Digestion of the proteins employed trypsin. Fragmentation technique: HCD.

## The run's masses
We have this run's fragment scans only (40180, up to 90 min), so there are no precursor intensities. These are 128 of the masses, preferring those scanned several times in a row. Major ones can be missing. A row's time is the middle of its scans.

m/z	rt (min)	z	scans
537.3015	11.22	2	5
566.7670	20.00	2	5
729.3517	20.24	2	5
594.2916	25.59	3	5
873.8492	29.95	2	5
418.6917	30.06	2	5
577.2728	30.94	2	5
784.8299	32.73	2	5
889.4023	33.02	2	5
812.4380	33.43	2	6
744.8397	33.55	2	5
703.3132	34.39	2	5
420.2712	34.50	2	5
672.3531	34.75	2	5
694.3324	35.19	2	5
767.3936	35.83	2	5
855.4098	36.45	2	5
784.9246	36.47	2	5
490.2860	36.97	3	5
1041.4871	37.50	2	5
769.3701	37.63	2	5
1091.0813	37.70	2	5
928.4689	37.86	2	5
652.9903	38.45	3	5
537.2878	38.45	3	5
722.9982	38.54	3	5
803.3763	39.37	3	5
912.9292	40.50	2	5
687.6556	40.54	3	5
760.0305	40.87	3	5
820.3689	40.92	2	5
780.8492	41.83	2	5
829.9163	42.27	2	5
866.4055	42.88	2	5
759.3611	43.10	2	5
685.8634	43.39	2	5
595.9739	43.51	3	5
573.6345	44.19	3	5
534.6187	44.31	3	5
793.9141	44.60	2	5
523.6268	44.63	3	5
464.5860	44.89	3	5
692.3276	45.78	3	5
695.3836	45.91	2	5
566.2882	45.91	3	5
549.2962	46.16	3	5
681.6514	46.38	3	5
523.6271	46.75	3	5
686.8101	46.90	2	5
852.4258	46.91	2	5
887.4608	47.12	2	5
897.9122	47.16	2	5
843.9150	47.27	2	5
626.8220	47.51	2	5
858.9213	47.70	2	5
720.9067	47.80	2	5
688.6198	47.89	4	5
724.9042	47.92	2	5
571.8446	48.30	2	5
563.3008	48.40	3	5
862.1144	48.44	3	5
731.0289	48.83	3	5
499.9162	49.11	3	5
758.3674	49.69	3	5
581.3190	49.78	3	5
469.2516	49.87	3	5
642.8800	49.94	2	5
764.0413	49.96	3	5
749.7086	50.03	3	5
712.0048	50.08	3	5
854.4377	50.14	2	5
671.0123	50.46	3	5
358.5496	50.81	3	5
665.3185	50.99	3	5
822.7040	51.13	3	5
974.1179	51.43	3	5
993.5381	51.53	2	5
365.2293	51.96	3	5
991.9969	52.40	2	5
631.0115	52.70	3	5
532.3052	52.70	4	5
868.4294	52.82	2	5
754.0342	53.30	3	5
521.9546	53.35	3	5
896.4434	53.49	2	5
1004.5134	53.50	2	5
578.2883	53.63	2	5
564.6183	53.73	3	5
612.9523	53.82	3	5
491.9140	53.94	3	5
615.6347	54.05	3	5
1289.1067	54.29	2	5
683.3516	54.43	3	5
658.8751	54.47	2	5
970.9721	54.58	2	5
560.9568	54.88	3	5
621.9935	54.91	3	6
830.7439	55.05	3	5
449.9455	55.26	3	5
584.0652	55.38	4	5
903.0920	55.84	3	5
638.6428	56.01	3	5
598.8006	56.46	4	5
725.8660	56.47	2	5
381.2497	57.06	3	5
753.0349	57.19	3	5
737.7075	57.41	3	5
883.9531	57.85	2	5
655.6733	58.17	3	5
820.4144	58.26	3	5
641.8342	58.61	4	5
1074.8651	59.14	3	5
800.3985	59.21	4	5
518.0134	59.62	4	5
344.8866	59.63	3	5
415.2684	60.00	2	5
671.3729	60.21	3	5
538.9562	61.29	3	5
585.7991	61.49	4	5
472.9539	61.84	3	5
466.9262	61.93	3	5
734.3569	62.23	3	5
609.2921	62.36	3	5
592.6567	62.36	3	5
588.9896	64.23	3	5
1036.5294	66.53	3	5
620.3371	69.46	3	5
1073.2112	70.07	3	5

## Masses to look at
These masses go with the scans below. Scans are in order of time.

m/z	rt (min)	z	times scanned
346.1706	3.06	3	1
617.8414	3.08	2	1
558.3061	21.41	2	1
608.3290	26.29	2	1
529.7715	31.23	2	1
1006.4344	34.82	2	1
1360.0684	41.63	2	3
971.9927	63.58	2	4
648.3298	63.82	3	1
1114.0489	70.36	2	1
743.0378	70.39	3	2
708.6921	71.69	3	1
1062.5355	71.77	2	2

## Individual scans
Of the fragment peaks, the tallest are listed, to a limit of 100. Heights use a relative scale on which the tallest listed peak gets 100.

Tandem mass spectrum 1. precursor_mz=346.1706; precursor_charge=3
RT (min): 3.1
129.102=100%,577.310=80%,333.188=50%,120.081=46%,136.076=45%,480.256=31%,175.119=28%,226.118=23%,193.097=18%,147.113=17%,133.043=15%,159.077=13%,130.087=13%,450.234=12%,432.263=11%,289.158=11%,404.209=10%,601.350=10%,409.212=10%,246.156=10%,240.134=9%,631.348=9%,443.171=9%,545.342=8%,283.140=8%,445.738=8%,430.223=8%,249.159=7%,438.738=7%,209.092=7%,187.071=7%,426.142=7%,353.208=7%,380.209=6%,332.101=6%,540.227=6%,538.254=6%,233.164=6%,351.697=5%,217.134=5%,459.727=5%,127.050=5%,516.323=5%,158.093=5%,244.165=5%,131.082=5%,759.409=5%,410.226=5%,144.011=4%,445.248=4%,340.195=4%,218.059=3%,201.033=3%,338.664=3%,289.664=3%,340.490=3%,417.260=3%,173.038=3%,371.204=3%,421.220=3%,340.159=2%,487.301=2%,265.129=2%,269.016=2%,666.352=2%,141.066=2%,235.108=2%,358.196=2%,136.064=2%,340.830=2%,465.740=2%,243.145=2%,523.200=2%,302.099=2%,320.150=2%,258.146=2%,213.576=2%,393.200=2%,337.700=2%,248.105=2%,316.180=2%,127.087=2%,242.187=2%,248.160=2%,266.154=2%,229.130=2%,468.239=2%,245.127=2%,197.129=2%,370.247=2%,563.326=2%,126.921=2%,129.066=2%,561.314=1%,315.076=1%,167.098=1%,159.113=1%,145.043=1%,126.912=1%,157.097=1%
Likeliest peptide: C(+57.02)GNKPFSAR
Match confidence: 0.99
Lower-ranked matches: none close
Matched peaks:
- 175.12: y_1
- 246.16: y_2
- 333.19: y_3
- 167.10: y_3(2+)
- 480.26: y_4
- 577.31: y_5
- 289.16: y_5(2+)
- 353.21: y_6(2+)
- 410.23: y_7(2+)
- 438.74: y_8(2+)
- 218.06: b_2
- 332.10: b_3
- 158.09: y_1-17
- 229.13: y_2-17
- 430.22: y_8-17(2+)
- 315.08: b_3-17
- 443.17: b_4-17
- 540.23: b_5-17
- 133.04: a_1
- 340.20: internal-NKP
- 120.08: imm(F)

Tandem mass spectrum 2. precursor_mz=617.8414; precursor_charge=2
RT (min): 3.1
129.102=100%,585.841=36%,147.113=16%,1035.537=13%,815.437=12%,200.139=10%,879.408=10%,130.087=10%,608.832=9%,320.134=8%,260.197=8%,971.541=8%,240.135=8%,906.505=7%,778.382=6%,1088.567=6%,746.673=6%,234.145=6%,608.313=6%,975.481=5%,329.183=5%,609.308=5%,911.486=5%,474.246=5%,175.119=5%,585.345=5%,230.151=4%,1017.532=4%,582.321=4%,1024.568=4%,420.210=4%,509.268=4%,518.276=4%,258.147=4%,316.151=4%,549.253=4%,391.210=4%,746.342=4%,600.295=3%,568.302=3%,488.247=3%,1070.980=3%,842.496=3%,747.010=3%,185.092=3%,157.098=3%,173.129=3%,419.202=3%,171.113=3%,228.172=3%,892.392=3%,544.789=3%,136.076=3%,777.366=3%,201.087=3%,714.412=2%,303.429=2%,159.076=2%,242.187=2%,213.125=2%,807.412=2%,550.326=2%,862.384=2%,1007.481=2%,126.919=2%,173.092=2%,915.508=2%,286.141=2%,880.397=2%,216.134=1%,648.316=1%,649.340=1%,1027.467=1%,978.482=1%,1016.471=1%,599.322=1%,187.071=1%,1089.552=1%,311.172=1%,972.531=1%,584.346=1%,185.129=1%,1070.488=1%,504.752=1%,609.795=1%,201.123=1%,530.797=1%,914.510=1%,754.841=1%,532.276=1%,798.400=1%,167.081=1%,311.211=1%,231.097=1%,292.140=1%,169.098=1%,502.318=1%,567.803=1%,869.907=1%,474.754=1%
Likeliest peptide: AKEKEM(+15.99)EILK
Match confidence: 0.99
Lower-ranked matches: none close
Matched peaks:
- 147.11: y_1
- 260.20: y_2
- 502.32: y_4
- 906.51: y_7
- 1035.54: y_8
- 518.28: y_8(2+)
- 582.32: y_9(2+)
- 200.14: b_2
- 329.18: b_3
- 862.38: b_7
- 975.48: b_8
- 488.25: b_8(2+)
- 1088.57: b_9
- 544.79: b_9(2+)
- 129.10: y_1-18
- 130.09: y_1-17
- 242.19: y_2-18
- 842.50: y_7-64
- 971.54: y_8-64
- 1017.53: y_8-18
- 509.27: y_8-18(2+)
- 550.33: y_9-64(2+)
- 311.17: b_3-18
- 568.30: b_5-18
- 798.40: b_7-64
- 911.49: b_8-64
- 1024.57: b_9-64
- 585.84: prec-64(2+)
- 608.83: prec-18(2+)

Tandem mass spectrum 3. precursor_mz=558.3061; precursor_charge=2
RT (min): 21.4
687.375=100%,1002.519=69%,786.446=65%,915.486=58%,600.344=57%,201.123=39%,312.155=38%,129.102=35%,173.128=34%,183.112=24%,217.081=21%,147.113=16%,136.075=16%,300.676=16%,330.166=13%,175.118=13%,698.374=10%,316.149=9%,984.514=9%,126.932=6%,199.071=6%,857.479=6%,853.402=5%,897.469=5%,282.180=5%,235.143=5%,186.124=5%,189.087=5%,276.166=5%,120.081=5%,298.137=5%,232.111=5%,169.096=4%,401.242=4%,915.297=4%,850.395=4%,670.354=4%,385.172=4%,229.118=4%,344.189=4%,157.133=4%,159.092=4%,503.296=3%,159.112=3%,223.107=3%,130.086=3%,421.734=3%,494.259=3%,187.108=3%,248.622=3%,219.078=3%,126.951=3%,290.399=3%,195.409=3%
Likeliest peptide: LSEVSPNLTR
Match confidence: 0.99
Lower-ranked matches: none close
Matched peaks:
- 175.12: y_1
- 276.17: y_2
- 503.30: y_4
- 600.34: y_5
- 300.68: y_5(2+)
- 687.38: y_6
- 344.19: y_6(2+)
- 786.45: y_7
- 915.49: y_8
- 1002.52: y_9
- 201.12: b_2
- 330.17: b_3
- 670.35: y_6-17
- 897.47: y_8-18
- 984.51: y_9-18
- 183.11: b_2-18
- 312.16: b_3-18
- 173.13: a_2
- 159.11: internal-VS-28
- 169.10: internal-VS-18
- 187.11: internal-VS
- 189.09: internal-SE-28
- 199.07: internal-SE-18
- 217.08: internal-SE
- 229.12: internal-EV
- 298.14: internal-SEV-18
- 316.15: internal-SEV

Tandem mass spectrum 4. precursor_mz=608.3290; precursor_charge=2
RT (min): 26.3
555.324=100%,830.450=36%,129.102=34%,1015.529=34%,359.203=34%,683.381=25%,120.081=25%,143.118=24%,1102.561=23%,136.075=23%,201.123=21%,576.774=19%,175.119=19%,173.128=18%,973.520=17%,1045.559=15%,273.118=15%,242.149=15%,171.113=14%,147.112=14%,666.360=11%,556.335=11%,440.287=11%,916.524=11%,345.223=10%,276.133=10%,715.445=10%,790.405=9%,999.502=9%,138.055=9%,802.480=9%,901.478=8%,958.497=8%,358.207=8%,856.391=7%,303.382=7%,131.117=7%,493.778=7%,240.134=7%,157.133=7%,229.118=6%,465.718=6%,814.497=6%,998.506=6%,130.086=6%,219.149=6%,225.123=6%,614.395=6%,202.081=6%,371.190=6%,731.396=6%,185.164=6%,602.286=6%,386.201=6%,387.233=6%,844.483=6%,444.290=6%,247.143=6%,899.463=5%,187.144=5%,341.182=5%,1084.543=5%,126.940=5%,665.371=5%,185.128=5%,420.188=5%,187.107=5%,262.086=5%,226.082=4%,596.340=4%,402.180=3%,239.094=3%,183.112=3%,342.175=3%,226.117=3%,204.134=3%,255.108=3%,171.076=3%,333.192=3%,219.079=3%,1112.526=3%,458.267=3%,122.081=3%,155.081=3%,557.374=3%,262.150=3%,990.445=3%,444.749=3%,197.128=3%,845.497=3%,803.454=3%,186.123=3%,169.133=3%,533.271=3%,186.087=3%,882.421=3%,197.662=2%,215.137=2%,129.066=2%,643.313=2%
Likeliest peptide: LSGGAFQPVPSR
Match confidence: 0.99
Lower-ranked matches: none close
Matched peaks:
- 175.12: y_1
- 262.15: y_2
- 359.20: y_3
- 458.27: y_4
- 555.32: y_5
- 683.38: y_6
- 830.45: y_7
- 901.48: y_8
- 1015.53: y_10
- 1102.56: y_11
- 201.12: b_2
- 386.20: b_5
- 533.27: b_6
- 342.18: y_3-17
- 665.37: y_6-18
- 666.36: y_6-17
- 333.19: y_6-18(2+)
- 998.51: y_10-17
- 1084.54: y_11-18
- 183.11: b_2-18
- 240.13: b_3-18
- 643.31: b_7-18
- 173.13: a_2
- 358.21: a_5
- 129.07: internal-GA
- 169.13: internal-PV-28
- 186.09: internal-GGA
- 197.13: internal-PV
- 202.08: internal-SGG
- 226.12: internal-QP
- 273.12: internal-SGGA
- 276.13: internal-FQ
- 120.08: imm(F)
Another precursor seems to contribute: AVENSGTIVGIR (2+, m/z 608.34): b_2 171.11, y_3 345.22, y_4 444.29, y_5 557.37, y_7 715.45, y_8 802.48, y_9 916.52, y_10 1045.56

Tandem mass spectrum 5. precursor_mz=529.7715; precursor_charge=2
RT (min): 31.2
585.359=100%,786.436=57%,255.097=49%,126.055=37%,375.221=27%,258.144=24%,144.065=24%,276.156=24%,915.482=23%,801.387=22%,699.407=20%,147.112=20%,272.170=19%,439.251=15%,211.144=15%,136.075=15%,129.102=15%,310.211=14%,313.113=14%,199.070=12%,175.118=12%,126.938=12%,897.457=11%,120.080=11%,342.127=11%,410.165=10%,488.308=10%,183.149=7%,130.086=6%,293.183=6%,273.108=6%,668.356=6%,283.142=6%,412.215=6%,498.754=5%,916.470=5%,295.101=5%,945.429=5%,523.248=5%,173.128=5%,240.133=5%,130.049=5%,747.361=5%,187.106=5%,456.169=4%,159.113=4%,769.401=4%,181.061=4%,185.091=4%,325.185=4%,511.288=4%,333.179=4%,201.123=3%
Likeliest peptide: (+42.01)-TESNPLVEK
Match confidence: 0.99
Lower-ranked matches: none close
Matched peaks:
- 147.11: y_1
- 276.16: y_2
- 375.22: y_3
- 488.31: y_4
- 585.36: y_5
- 293.18: y_5(2+)
- 699.41: y_6
- 786.44: y_7
- 915.48: y_8
- 144.07: b_1
- 273.11: b_2
- 129.10: y_1-18
- 130.09: y_1-17
- 258.14: y_2-18
- 769.40: y_7-17
- 897.46: y_8-18
- 255.10: b_2-18
- 342.13: b_3-18
- 456.17: b_4-18
- 183.15: internal-PL-28
- 211.14: internal-PL
- 310.21: internal-PLV
- 325.19: internal-NPL
- 412.22: internal-SNPL

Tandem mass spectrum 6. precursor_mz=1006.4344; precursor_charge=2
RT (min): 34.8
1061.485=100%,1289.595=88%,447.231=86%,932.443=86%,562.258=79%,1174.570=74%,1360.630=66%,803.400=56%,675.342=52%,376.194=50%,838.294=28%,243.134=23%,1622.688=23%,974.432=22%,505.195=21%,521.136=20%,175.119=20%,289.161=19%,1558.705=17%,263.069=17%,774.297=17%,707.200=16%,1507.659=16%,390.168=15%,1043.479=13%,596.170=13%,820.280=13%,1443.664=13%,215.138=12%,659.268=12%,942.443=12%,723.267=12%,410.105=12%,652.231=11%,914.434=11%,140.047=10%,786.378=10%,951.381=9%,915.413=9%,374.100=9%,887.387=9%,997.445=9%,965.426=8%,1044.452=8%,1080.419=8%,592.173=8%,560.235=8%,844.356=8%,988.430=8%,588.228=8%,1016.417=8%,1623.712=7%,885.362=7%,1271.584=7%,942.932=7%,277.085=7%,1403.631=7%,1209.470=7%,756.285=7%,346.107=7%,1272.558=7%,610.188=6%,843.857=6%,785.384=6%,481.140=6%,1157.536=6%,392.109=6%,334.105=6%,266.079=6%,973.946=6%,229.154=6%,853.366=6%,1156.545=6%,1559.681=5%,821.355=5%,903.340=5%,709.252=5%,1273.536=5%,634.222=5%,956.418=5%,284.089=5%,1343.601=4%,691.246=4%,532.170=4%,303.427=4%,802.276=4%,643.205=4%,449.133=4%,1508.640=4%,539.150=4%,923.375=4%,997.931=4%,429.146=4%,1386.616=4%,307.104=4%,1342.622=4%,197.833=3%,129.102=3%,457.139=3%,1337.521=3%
Likeliest peptide: IEM(+15.99)DM(+15.99)ADLEEQLDASNR
Match confidence: 0.99
Lower-ranked matches: none close
Matched peaks:
- 175.12: y_1
- 289.16: y_2
- 376.19: y_3
- 447.23: y_4
- 562.26: y_5
- 675.34: y_6
- 803.40: y_7
- 932.44: y_8
- 1061.49: y_9
- 1174.57: y_10
- 1289.60: y_11
- 1360.63: y_12
- 1507.66: y_13
- 1622.69: y_14
- 885.36: y_15(2+)
- 243.13: b_2
- 390.17: b_3
- 505.20: b_4
- 652.23: b_5
- 723.27: b_6
- 838.29: b_7
- 951.38: b_8
- 1080.42: b_9
- 1209.47: b_10
- 1337.52: b_11
- 785.38: y_7-18
- 786.38: y_7-17
- 914.43: y_8-18
- 915.41: y_8-17
- 1043.48: y_9-18
- 1044.45: y_9-17
- 1157.54: y_10-17
- 1271.58: y_11-18
- 1272.56: y_11-17
- 1342.62: y_12-18
- 1343.60: y_12-17
- 1443.66: y_13-64
- 1558.71: y_14-64
- 853.37: y_15-64(2+)
- 588.23: b_5-64
- 634.22: b_5-18
- 659.27: b_6-64
- 774.30: b_7-64
- 820.28: b_7-18
- 887.39: b_8-64
- 1016.42: b_9-64
- 1386.62: b_12-64
- 215.14: a_2
- 974.43: prec-64(2+)
- 263.07: internal-M(+15.99)D
- 277.09: internal-EM(+15.99)
- 334.11: internal-DM(+15.99)A
- 374.10: internal-EM(+15.99)D-18
- 392.11: internal-EM(+15.99)D
- 410.11: internal-M(+15.99)DM(+15.99)
- 449.13: internal-DM(+15.99)AD
- 481.14: internal-M(+15.99)DM(+15.99)A
- 539.15: internal-EM(+15.99)DM(+15.99)

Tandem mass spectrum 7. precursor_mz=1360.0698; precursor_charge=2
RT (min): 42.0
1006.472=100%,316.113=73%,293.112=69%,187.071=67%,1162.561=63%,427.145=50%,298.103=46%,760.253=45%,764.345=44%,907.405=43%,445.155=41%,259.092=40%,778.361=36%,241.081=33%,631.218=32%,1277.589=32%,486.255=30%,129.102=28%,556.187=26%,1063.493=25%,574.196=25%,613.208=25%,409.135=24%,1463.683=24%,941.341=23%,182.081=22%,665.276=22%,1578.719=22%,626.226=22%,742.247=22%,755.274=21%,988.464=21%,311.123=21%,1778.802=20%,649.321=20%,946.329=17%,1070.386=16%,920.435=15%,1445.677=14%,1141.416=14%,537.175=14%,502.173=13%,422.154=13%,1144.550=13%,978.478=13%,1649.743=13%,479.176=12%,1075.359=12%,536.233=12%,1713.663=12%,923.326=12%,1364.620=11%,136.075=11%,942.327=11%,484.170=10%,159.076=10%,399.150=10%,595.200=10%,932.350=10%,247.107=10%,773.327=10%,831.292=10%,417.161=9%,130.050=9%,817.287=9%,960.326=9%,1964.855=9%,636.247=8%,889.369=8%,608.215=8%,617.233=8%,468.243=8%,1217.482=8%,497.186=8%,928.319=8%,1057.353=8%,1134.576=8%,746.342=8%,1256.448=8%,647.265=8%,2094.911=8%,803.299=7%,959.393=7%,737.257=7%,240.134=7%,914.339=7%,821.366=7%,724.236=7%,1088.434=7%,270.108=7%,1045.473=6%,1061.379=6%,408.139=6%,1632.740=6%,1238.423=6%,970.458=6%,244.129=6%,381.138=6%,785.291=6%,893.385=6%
Likeliest peptide: LEKDYEEVGVDSVDAEGEEEGEEY
Match confidence: 0.99
Lower-ranked matches: none close
Matched peaks:
- 182.08: y_1
- 311.12: y_2
- 497.19: y_4
- 626.23: y_5
- 755.27: y_6
- 941.34: y_8
- 1070.39: y_9
- 1141.42: y_10
- 1256.45: y_11
- 1713.66: y_16
- 486.26: b_4
- 649.32: b_5
- 778.36: b_6
- 907.41: b_7
- 1006.47: b_8
- 1063.49: b_9
- 1162.56: b_10
- 1277.59: b_11
- 1364.62: b_12
- 1463.68: b_13
- 1578.72: b_14
- 1649.74: b_15
- 1778.80: b_16
- 1964.86: b_18
- 293.11: y_2-18
- 422.15: y_3-18
- 479.18: y_4-18
- 608.22: y_5-18
- 737.26: y_6-18
- 923.33: y_8-18
- 1238.42: y_11-18
- 468.24: b_4-18
- 988.46: b_8-18
- 1045.47: b_9-18
- 1144.55: b_10-18
- 1445.68: b_13-18
- 1632.74: b_15-17
- 978.48: a_8
- 159.08: internal-DA-28
- 187.07: internal-DA
- 241.08: internal-EE-18
- 244.13: internal-KD
- 259.09: internal-EE
- 298.10: internal-DAE-18
- 316.11: internal-DAE
- 408.14: internal-DYE
- 417.16: internal-DSVD
- 445.16: internal-EGEE
- 536.23: internal-EKDY
- 136.08: imm(Y)

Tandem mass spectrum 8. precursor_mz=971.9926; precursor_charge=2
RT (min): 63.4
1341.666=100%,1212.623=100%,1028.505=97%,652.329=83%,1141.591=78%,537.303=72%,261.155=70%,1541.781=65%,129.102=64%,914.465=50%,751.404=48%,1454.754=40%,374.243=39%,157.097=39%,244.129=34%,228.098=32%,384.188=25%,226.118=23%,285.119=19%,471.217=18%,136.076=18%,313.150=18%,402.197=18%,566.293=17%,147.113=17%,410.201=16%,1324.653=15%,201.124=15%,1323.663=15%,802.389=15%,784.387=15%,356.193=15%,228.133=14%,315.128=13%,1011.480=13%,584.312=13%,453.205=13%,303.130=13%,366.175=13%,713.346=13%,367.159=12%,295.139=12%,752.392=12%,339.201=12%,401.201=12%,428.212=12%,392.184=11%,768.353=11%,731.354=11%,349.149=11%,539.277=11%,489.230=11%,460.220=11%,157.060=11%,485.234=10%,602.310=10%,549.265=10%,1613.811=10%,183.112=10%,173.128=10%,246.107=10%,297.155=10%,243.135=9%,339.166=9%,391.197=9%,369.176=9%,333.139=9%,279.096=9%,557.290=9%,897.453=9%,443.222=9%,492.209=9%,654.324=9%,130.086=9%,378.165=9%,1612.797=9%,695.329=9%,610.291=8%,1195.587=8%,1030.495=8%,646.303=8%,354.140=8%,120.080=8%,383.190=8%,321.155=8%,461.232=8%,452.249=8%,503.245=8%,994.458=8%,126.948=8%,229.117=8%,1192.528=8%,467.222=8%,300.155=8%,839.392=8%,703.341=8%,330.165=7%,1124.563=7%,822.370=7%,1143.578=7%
Likeliest peptide: GVSSASLEALNYVDYLNK
Match confidence: 0.99
Lower-ranked matches: none close
Matched peaks:
- 147.11: y_1
- 261.16: y_2
- 374.24: y_3
- 537.30: y_4
- 652.33: y_5
- 751.40: y_6
- 914.47: y_7
- 1028.51: y_8
- 1141.59: y_9
- 1212.62: y_10
- 1341.67: y_11
- 1454.75: y_12
- 1541.78: y_13
- 157.10: b_2
- 244.13: b_3
- 402.20: b_5
- 489.23: b_6
- 602.31: b_7
- 731.35: b_8
- 802.39: b_9
- 130.09: y_1-17
- 1011.48: y_8-17
- 1124.56: y_9-17
- 1195.59: y_10-17
- 1323.66: y_11-18
- 1324.65: y_11-17
- 226.12: b_3-18
- 313.15: b_4-18
- 384.19: b_5-18
- 471.22: b_6-18
- 713.35: b_8-18
- 784.39: b_9-18
- 129.10: a_2
- 461.23: a_6
- 173.13: internal-SL-28
- 183.11: internal-SL-18
- 201.12: internal-SL
- 228.10: internal-SSA-18
- 228.13: internal-LN
- 243.14: internal-LE
- 246.11: internal-SSA
- 279.10: internal-DY
- 330.17: internal-SLE
- 333.14: internal-SSAS
- 378.17: internal-YVD
- 391.20: internal-LNY
- 392.18: internal-DYL
- 401.20: internal-ASLE
- 428.21: internal-EALN
- 492.21: internal-NYVD
- 136.08: imm(Y)

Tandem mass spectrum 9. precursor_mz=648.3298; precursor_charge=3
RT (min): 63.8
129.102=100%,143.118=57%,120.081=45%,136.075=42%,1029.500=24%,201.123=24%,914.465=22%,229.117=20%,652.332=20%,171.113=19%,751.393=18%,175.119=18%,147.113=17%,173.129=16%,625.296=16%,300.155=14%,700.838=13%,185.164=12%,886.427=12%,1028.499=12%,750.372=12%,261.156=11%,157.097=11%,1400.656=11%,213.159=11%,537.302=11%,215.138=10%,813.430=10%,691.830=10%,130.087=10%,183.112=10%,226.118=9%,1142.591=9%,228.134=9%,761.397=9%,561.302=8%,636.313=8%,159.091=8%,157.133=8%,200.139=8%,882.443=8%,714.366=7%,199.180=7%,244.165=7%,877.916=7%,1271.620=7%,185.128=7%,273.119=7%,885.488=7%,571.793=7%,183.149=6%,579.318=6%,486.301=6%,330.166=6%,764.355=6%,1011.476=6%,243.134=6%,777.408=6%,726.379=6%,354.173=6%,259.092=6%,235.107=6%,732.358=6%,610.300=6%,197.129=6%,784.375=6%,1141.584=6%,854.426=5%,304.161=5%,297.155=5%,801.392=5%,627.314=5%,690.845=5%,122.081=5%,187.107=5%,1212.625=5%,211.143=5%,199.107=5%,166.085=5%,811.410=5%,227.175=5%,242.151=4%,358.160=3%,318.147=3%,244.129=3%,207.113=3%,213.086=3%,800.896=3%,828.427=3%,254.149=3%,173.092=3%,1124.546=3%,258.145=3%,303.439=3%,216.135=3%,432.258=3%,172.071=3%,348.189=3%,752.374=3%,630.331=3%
The same neutral mass as scan 8, at another charge and at about the same time. The peaks in common include that scan's y_2, y_4, y_5, y_6, y_7, y_8, y_9 and y_10.
Likeliest peptide: GVSSASLEALNYVDYLNK
Match confidence: 0.99
Lower-ranked matches: none close
Matched peaks:
- 147.11: y_1
- 261.16: y_2
- 537.30: y_4
- 652.33: y_5
- 751.39: y_6
- 914.47: y_7
- 1028.50: y_8
- 1141.58: y_9
- 1212.63: y_10
- 157.10: b_2
- 244.13: b_3
- 130.09: y_1-17
- 1011.48: y_8-17
- 226.12: b_3-18
- 784.38: b_9-18
- 129.10: a_2
- 216.14: a_3
- 330.17: internal-SLE
- 136.08: imm(Y)
Another precursor seems to contribute: GLGNTVEEIDTSFFKER (3+, m/z 647.99): b_2 171.11, y_1 175.12, b_3 228.13, y_2 304.16, y_3 432.26, y_6 813.43, y_8 1029.50, y_9 1142.59, y_10 1271.62

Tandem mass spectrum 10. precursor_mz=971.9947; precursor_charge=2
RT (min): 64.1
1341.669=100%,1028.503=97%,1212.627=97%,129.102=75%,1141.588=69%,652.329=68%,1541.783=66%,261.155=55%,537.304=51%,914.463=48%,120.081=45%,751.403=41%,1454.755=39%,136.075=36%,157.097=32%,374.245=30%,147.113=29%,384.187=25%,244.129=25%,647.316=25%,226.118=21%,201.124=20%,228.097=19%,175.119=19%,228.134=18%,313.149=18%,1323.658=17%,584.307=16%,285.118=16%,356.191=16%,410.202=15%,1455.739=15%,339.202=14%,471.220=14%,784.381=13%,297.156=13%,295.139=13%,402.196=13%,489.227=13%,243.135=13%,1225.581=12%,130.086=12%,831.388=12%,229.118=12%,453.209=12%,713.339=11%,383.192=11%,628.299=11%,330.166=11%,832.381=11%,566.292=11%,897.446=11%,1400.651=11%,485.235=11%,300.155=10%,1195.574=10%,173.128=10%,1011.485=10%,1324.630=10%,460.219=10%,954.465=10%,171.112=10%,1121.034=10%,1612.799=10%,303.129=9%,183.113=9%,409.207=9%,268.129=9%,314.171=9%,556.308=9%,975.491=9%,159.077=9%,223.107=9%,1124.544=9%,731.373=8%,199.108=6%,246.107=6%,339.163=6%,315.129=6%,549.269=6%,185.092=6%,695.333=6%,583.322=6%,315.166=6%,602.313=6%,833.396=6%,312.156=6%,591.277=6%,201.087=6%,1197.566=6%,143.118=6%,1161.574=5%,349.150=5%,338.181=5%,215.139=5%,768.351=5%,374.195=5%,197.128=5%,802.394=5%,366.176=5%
Same precursor as scan 8. The peaks in common include scan 8's y_6, y_7, y_8, y_9, y_10, y_11, y_12 and y_13.
Likeliest peptide: GVSSASLEALNYVDYLNK
Match confidence: 0.99
Lower-ranked matches: none close
Matched peaks:
- 147.11: y_1
- 261.16: y_2
- 537.30: y_4
- 652.33: y_5
- 751.40: y_6
- 914.46: y_7
- 1028.50: y_8
- 1141.59: y_9
- 1212.63: y_10
- 1341.67: y_11
- 1454.76: y_12
- 1541.78: y_13
- 157.10: b_2
- 244.13: b_3
- 402.20: b_5
- 489.23: b_6
- 602.31: b_7
- 802.39: b_9
- 130.09: y_1-17
- 1011.49: y_8-17
- 1323.66: y_11-18
- 1324.63: y_11-17
- 226.12: b_3-18
- 313.15: b_4-18
- 384.19: b_5-18
- 471.22: b_6-18
- 584.31: b_7-18
- 713.34: b_8-18
- 784.38: b_9-18
- 129.10: a_2
- 159.08: internal-SA
- 173.13: internal-SL-28
- 183.11: internal-SL-18
- 201.09: internal-EA
- 201.12: internal-SL
- 215.14: internal-LE-28
- 228.10: internal-SSA-18
- 228.13: internal-LN
- 243.14: internal-LE
- 246.11: internal-SSA
- 312.16: internal-SLE-18
- 314.17: internal-LEA
- 330.17: internal-SLE
- 136.08: imm(Y)

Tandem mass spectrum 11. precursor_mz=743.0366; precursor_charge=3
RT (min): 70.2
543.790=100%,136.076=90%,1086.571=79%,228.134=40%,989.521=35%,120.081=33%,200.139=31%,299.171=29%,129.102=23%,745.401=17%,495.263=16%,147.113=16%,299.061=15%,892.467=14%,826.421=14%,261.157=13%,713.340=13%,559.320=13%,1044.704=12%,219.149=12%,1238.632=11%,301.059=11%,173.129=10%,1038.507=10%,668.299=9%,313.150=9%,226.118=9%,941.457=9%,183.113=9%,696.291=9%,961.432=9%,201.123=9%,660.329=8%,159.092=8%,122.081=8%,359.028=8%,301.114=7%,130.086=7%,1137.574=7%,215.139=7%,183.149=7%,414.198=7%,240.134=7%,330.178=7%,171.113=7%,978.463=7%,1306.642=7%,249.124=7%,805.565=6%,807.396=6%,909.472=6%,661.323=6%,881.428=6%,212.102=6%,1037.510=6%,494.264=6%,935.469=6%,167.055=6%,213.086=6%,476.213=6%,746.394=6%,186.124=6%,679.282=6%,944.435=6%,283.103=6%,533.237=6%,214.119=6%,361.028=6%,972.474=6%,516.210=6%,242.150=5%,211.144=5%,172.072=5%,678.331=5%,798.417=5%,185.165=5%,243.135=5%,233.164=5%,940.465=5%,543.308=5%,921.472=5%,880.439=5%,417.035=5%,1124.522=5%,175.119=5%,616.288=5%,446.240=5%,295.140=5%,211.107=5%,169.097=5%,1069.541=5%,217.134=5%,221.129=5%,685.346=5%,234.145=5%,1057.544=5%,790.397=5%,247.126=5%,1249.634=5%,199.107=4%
Likeliest peptide: NLAFPTNYGYPPFWGQINK
Match confidence: 0.50
Lower-ranked matches: NIAFPTNYGYPPFWGQINK (0.50)
The I/L forms fit the peaks equally well.
Matched peaks for the leading candidate:
- 147.11: y_1
- 261.16: y_2
- 559.32: y_5
- 745.40: y_6
- 892.47: y_7
- 989.52: y_8
- 495.26: y_8(2+)
- 1086.57: y_9
- 543.79: y_9(2+)
- 1249.63: y_10
- 228.13: b_2
- 299.17: b_3
- 446.24: b_4
- 978.46: b_9
- 129.10: y_1-18
- 130.09: y_1-17
- 1069.54: y_9-17
- 211.11: b_2-17
- 961.43: b_9-17
- 200.14: a_2
- 171.11: internal-PT-28
- 199.11: internal-PT
- 242.15: internal-QI
- 295.14: internal-PTN-18
- 313.15: internal-PTN
- 476.21: internal-PTNY
- 533.24: internal-PTNYG
- 616.29: internal-PFWGQ
- 713.34: internal-PPFWGQ
- 120.08: imm(F)
- 136.08: imm(Y)
- 159.09: imm(W)

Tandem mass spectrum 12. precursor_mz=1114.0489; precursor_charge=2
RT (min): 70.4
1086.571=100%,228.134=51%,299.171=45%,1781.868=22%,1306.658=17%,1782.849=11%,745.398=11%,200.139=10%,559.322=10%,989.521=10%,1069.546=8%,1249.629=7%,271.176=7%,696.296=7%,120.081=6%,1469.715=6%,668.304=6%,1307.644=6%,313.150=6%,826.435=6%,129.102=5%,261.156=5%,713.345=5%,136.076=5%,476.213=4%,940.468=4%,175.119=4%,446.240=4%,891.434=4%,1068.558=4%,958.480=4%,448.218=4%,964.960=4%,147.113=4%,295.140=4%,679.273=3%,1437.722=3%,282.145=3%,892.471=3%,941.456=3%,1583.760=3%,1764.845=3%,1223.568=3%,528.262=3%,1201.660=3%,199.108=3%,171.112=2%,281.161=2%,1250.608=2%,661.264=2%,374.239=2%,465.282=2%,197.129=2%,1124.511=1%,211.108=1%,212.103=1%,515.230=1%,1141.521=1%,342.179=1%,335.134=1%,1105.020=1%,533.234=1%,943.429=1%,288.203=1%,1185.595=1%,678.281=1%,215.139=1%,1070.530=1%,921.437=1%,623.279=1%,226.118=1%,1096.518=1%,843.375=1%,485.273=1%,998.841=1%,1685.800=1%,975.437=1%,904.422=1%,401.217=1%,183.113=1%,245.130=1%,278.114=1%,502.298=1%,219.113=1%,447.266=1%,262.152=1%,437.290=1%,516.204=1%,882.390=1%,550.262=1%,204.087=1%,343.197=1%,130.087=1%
Likeliest peptide: NLAFPTNYGYPPFWGQINK
Match confidence: 0.50
Lower-ranked matches: NIAFPTNYGYPPFWGQINK (0.50)
The I/L forms fit the peaks equally well.
Matched peaks for the leading candidate:
- 147.11: y_1
- 261.16: y_2
- 374.24: y_3
- 502.30: y_4
- 559.32: y_5
- 745.40: y_6
- 892.47: y_7
- 989.52: y_8
- 1086.57: y_9
- 1249.63: y_10
- 1306.66: y_11
- 1469.72: y_12
- 1583.76: y_13
- 1781.87: y_15
- 891.43: y_15(2+)
- 964.96: y_16(2+)
- 228.13: b_2
- 299.17: b_3
- 446.24: b_4
- 921.44: b_8
- 1141.52: b_10
- 129.10: y_1-18
- 130.09: y_1-17
- 485.27: y_4-17
- 1069.55: y_9-17
- 1764.85: y_15-17
- 211.11: b_2-17
- 281.16: b_3-18
- 282.15: b_3-17
- 904.42: b_8-17
- 1124.51: b_10-17
- 200.14: a_2
- 271.18: a_3
- 171.11: internal-PT-28
- 199.11: internal-PT
- 219.11: internal-AF
- 245.13: internal-FP
- 278.11: internal-NY
- 295.14: internal-PTN-18
- 313.15: internal-PTN
- 335.13: internal-NYG
- 342.18: internal-PPF
- 476.21: internal-PTNY
- 528.26: internal-PPFW
- 533.23: internal-PTNYG
- 696.30: internal-PTNYGY
- 713.35: internal-PPFWGQ
- 120.08: imm(F)
- 136.08: imm(Y)

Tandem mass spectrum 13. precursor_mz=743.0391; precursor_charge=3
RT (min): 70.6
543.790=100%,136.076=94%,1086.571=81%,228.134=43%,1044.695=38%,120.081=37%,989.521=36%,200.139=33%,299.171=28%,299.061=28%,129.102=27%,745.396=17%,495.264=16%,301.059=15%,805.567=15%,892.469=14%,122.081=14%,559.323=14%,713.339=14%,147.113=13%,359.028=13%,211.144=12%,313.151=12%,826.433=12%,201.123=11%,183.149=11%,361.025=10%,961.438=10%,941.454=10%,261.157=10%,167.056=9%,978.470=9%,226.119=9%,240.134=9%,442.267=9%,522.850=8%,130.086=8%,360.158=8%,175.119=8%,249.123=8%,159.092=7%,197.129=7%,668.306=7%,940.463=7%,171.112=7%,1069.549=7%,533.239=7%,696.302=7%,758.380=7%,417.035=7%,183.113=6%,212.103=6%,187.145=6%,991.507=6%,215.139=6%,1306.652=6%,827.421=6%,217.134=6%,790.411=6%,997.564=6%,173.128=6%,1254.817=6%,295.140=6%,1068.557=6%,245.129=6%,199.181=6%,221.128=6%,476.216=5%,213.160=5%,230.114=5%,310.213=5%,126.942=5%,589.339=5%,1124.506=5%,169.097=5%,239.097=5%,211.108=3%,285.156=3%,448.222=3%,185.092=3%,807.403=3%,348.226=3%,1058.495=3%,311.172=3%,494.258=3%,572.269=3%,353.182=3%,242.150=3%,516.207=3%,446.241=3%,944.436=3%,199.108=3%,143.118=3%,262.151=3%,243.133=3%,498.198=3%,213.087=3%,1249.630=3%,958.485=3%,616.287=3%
Likeliest peptide: NLAFPTNYGYPPFWGQINK
Match confidence: 0.50
Lower-ranked matches: NIAFPTNYGYPPFWGQINK (0.50)
The I/L forms fit the peaks equally well.
Matched peaks for the leading candidate:
- 147.11: y_1
- 261.16: y_2
- 559.32: y_5
- 745.40: y_6
- 892.47: y_7
- 989.52: y_8
- 495.26: y_8(2+)
- 1086.57: y_9
- 543.79: y_9(2+)
- 1249.63: y_10
- 1306.65: y_11
- 228.13: b_2
- 299.17: b_3
- 446.24: b_4
- 758.38: b_7
- 978.47: b_9
- 129.10: y_1-18
- 130.09: y_1-17
- 1069.55: y_9-17
- 211.11: b_2-17
- 961.44: b_9-17
- 1124.51: b_10-17
- 200.14: a_2
- 171.11: internal-PT-28
- 199.11: internal-PT
- 217.13: internal-FP-28
- 242.15: internal-QI
- 245.13: internal-FP
- 295.14: internal-PTN-18
- 313.15: internal-PTN
- 476.22: internal-PTNY
- 498.20: internal-NYGY
- 533.24: internal-PTNYG
- 616.29: internal-PFWGQ
- 696.30: internal-PTNYGY
- 713.34: internal-PPFWGQ
- 120.08: imm(F)
- 136.08: imm(Y)
- 159.09: imm(W)

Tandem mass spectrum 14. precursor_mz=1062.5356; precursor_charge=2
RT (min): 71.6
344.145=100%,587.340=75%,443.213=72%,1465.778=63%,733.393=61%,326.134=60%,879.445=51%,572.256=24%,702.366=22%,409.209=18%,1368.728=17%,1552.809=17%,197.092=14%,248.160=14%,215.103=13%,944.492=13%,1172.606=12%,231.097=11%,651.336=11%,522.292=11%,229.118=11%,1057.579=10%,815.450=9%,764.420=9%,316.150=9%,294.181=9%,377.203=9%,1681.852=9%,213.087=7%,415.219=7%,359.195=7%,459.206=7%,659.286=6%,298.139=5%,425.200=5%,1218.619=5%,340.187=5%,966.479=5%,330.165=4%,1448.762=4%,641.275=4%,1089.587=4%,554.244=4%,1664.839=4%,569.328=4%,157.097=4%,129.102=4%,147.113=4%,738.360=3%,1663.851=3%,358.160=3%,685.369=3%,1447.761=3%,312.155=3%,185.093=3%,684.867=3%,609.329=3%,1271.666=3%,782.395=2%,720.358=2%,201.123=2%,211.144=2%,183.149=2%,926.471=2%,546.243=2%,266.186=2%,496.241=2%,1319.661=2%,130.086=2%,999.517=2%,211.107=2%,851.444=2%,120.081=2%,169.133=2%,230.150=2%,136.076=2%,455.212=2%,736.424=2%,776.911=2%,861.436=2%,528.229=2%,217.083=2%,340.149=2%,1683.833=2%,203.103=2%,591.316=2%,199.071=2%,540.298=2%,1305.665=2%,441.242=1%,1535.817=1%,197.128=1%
Likeliest peptide: (+42.01)-ATEVESPPVDIEIDPIETK
Match confidence: 0.99
Lower-ranked matches: none close
Matched peaks:
- 147.11: y_1
- 248.16: y_2
- 377.20: y_3
- 587.34: y_5
- 702.37: y_6
- 815.45: y_7
- 944.49: y_8
- 1057.58: y_9
- 1172.61: y_10
- 1271.67: y_11
- 1368.73: y_12
- 684.87: y_12(2+)
- 1465.78: y_13
- 733.39: y_13(2+)
- 1552.81: y_14
- 776.91: y_14(2+)
- 1681.85: y_15
- 215.10: b_2
- 344.15: b_3
- 443.21: b_4
- 572.26: b_5
- 659.29: b_6
- 129.10: y_1-18
- 130.09: y_1-17
- 230.15: y_2-18
- 359.20: y_3-18
- 569.33: y_5-18
- 1447.76: y_13-18
- 1448.76: y_13-17
- 1663.85: y_15-18
- 1664.84: y_15-17
- 197.09: b_2-18
- 326.13: b_3-18
- 425.20: b_4-18
- 554.24: b_5-18
- 641.28: b_6-18
- 316.15: a_3
- 415.22: a_4
- 157.10: internal-SP-28
- 169.13: internal-PV-28
- 183.15: internal-PI-28
- 185.09: internal-SP
- 197.13: internal-PV
- 199.07: internal-ES-18
- 201.12: internal-EV-28
- 203.10: internal-TE-28
- 211.11: internal-EV-18
- 211.14: internal-PI
- 213.09: internal-DP
- 217.08: internal-ES
- 229.12: internal-EV
- 231.10: internal-TE
- 294.18: internal-PPV
- 312.16: internal-PVD
- 330.17: internal-TEV
- 340.15: internal-EVE-18
- 340.19: internal-PIE
- 358.16: internal-EVE
- 409.21: internal-PPVD
- 455.21: internal-EIDP
- 459.21: internal-TEVE
- 522.29: internal-PPVDI
- 651.34: internal-PPVDIE
- 685.37: y_12(2+) iso1

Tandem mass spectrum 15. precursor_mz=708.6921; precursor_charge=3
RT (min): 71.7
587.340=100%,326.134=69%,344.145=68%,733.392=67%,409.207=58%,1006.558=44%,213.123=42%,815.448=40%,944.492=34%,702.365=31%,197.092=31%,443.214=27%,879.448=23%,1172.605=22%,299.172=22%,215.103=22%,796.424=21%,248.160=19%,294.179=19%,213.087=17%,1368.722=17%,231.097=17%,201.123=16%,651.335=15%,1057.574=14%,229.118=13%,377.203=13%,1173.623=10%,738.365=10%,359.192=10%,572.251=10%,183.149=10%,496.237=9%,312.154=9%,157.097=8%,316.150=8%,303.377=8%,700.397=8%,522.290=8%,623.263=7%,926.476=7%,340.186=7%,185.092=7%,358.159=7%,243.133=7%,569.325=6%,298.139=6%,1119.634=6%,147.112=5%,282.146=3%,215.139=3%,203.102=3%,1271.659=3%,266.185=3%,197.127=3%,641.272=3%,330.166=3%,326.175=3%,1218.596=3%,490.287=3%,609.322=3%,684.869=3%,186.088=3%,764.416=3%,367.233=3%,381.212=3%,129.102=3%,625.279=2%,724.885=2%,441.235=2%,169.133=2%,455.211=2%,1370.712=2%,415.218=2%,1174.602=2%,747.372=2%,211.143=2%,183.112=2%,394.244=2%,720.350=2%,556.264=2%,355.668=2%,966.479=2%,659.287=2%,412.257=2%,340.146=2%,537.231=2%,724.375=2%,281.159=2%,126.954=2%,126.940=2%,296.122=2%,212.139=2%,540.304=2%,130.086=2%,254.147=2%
The same neutral mass as scan 14, in a different charge state and at about the same time. The peaks in common include scan 14's y_6, y_7, y_8, y_9, y_10, y_12, y_12(2+) and y_13(2+).
Likeliest peptide: (+42.01)-ATEVESPPVDIEIDPIETK
Match confidence: 0.99
Lower-ranked matches: none close
Matched peaks:
- 147.11: y_1
- 248.16: y_2
- 377.20: y_3
- 490.29: y_4
- 587.34: y_5
- 702.37: y_6
- 815.45: y_7
- 944.49: y_8
- 1057.57: y_9
- 1172.61: y_10
- 1368.72: y_12
- 684.87: y_12(2+)
- 733.39: y_13(2+)
- 215.10: b_2
- 344.15: b_3
- 443.21: b_4
- 572.25: b_5
- 659.29: b_6
- 129.10: y_1-18
- 130.09: y_1-17
- 359.19: y_3-18
- 569.33: y_5-18
- 926.48: y_8-18
- 724.89: y_13-17(2+)
- 197.09: b_2-18
- 326.13: b_3-18
- 641.27: b_6-18
- 316.15: a_3
- 415.22: a_4
- 157.10: internal-SP-28
- 169.13: internal-PV-28
- 183.15: internal-PI-28
- 185.09: internal-SP
- 197.13: internal-PV
- 201.12: internal-EV-28
- 203.10: internal-TE-28
- 211.14: internal-PI
- 213.09: internal-DP
- 215.14: internal-IE-28
- 229.12: internal-EV
- 231.10: internal-TE
- 243.13: internal-IE
- 282.15: internal-SPP
- 294.18: internal-PPV
- 312.15: internal-PVD
- 330.17: internal-TEV
- 340.19: internal-PIE
- 358.16: internal-EVE
- 381.21: internal-SPPV
- 409.21: internal-PPVD
- 441.24: internal-PIET
- 455.21: internal-EIDP
- 522.29: internal-PPVDI
- 651.34: internal-PPVDIE
Another precursor seems to contribute: QGLIPIPFYEIK (2+, m/z 709.41): b_2 186.09, b_3 299.17, b_4 412.26, y_6 796.42, y_8 1006.56

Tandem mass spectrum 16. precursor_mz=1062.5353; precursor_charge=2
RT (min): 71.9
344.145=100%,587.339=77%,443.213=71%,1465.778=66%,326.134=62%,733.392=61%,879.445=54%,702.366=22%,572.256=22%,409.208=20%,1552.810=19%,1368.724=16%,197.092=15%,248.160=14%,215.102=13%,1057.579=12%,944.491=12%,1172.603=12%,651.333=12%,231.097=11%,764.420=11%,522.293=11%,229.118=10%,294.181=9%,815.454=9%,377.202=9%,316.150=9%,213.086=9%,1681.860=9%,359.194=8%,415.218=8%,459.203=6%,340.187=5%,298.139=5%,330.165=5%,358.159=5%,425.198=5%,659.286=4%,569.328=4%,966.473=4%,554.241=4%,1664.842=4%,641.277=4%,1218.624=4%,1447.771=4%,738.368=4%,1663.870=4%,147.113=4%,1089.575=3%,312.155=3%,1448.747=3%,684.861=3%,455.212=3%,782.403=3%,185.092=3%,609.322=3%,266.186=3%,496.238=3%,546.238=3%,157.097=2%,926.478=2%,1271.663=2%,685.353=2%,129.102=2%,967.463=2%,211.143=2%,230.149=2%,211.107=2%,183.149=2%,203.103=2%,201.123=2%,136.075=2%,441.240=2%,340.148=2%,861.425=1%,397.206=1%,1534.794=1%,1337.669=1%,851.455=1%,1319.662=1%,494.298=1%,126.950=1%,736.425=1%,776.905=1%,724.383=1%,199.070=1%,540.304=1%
The same precursor as scan 14 and at about the same time. Recurring here: scan 14's y_11, y_12, y_12(2+), y_13, y_13(2+), y_14, y_14(2+) and y_15.
Likeliest peptide: (+42.01)-ATEVESPPVDIEIDPIETK
Match confidence: 0.99
Lower-ranked matches: none close
Matched peaks:
- 147.11: y_1
- 248.16: y_2
- 377.20: y_3
- 587.34: y_5
- 702.37: y_6
- 815.45: y_7
- 944.49: y_8
- 1057.58: y_9
- 1172.60: y_10
- 1271.66: y_11
- 1368.72: y_12
- 684.86: y_12(2+)
- 1465.78: y_13
- 733.39: y_13(2+)
- 1552.81: y_14
- 776.91: y_14(2+)
- 1681.86: y_15
- 215.10: b_2
- 344.15: b_3
- 443.21: b_4
- 572.26: b_5
- 659.29: b_6
- 129.10: y_1-18
- 230.15: y_2-18
- 359.19: y_3-18
- 569.33: y_5-18
- 926.48: y_8-18
- 1447.77: y_13-18
- 1448.75: y_13-17
- 724.38: y_13-18(2+)
- 1534.79: y_14-18
- 197.09: b_2-18
- 326.13: b_3-18
- 425.20: b_4-18
- 554.24: b_5-18
- 641.28: b_6-18
- 316.15: a_3
- 415.22: a_4
- 157.10: internal-SP-28
- 183.15: internal-PI-28
- 185.09: internal-SP
- 201.12: internal-EV-28
- 203.10: internal-TE-28
- 211.11: internal-EV-18
- 211.14: internal-PI
- 213.09: internal-DP
- 229.12: internal-EV
- 231.10: internal-TE
- 294.18: internal-PPV
- 312.16: internal-PVD
- 330.17: internal-TEV
- 340.15: internal-EVE-18
- 340.19: internal-PIE
- 358.16: internal-EVE
- 409.21: internal-PPVD
- 455.21: internal-EIDP
- 522.29: internal-PPVDI
- 651.33: internal-PPVDIE

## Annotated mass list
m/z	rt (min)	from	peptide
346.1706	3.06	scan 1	C(+57.02)GNKPFSAR
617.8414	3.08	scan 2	AKEKEM(+15.99)EILK
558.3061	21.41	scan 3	LSEVSPNLTR
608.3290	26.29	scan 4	LSGGAFQPVPSR
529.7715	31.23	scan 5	(+42.01)-TESNPLVEK
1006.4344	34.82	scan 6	IEM(+15.99)DM(+15.99)ADLEEQLDASNR
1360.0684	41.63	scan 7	LEKDYEEVGVDSVDAEGEEEGEEY
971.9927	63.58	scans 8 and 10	GVSSASLEALNYVDYLNK
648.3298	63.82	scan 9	GVSSASLEALNYVDYLNK
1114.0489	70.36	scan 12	NLAFPTNYGYPPFWGQINK (I or L uncertain)
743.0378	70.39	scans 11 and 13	NLAFPTNYGYPPFWGQINK (I or L uncertain)
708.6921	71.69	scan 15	(+42.01)-ATEVESPPVDIEIDPIETK
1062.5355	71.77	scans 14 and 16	(+42.01)-ATEVESPPVDIEIDPIETK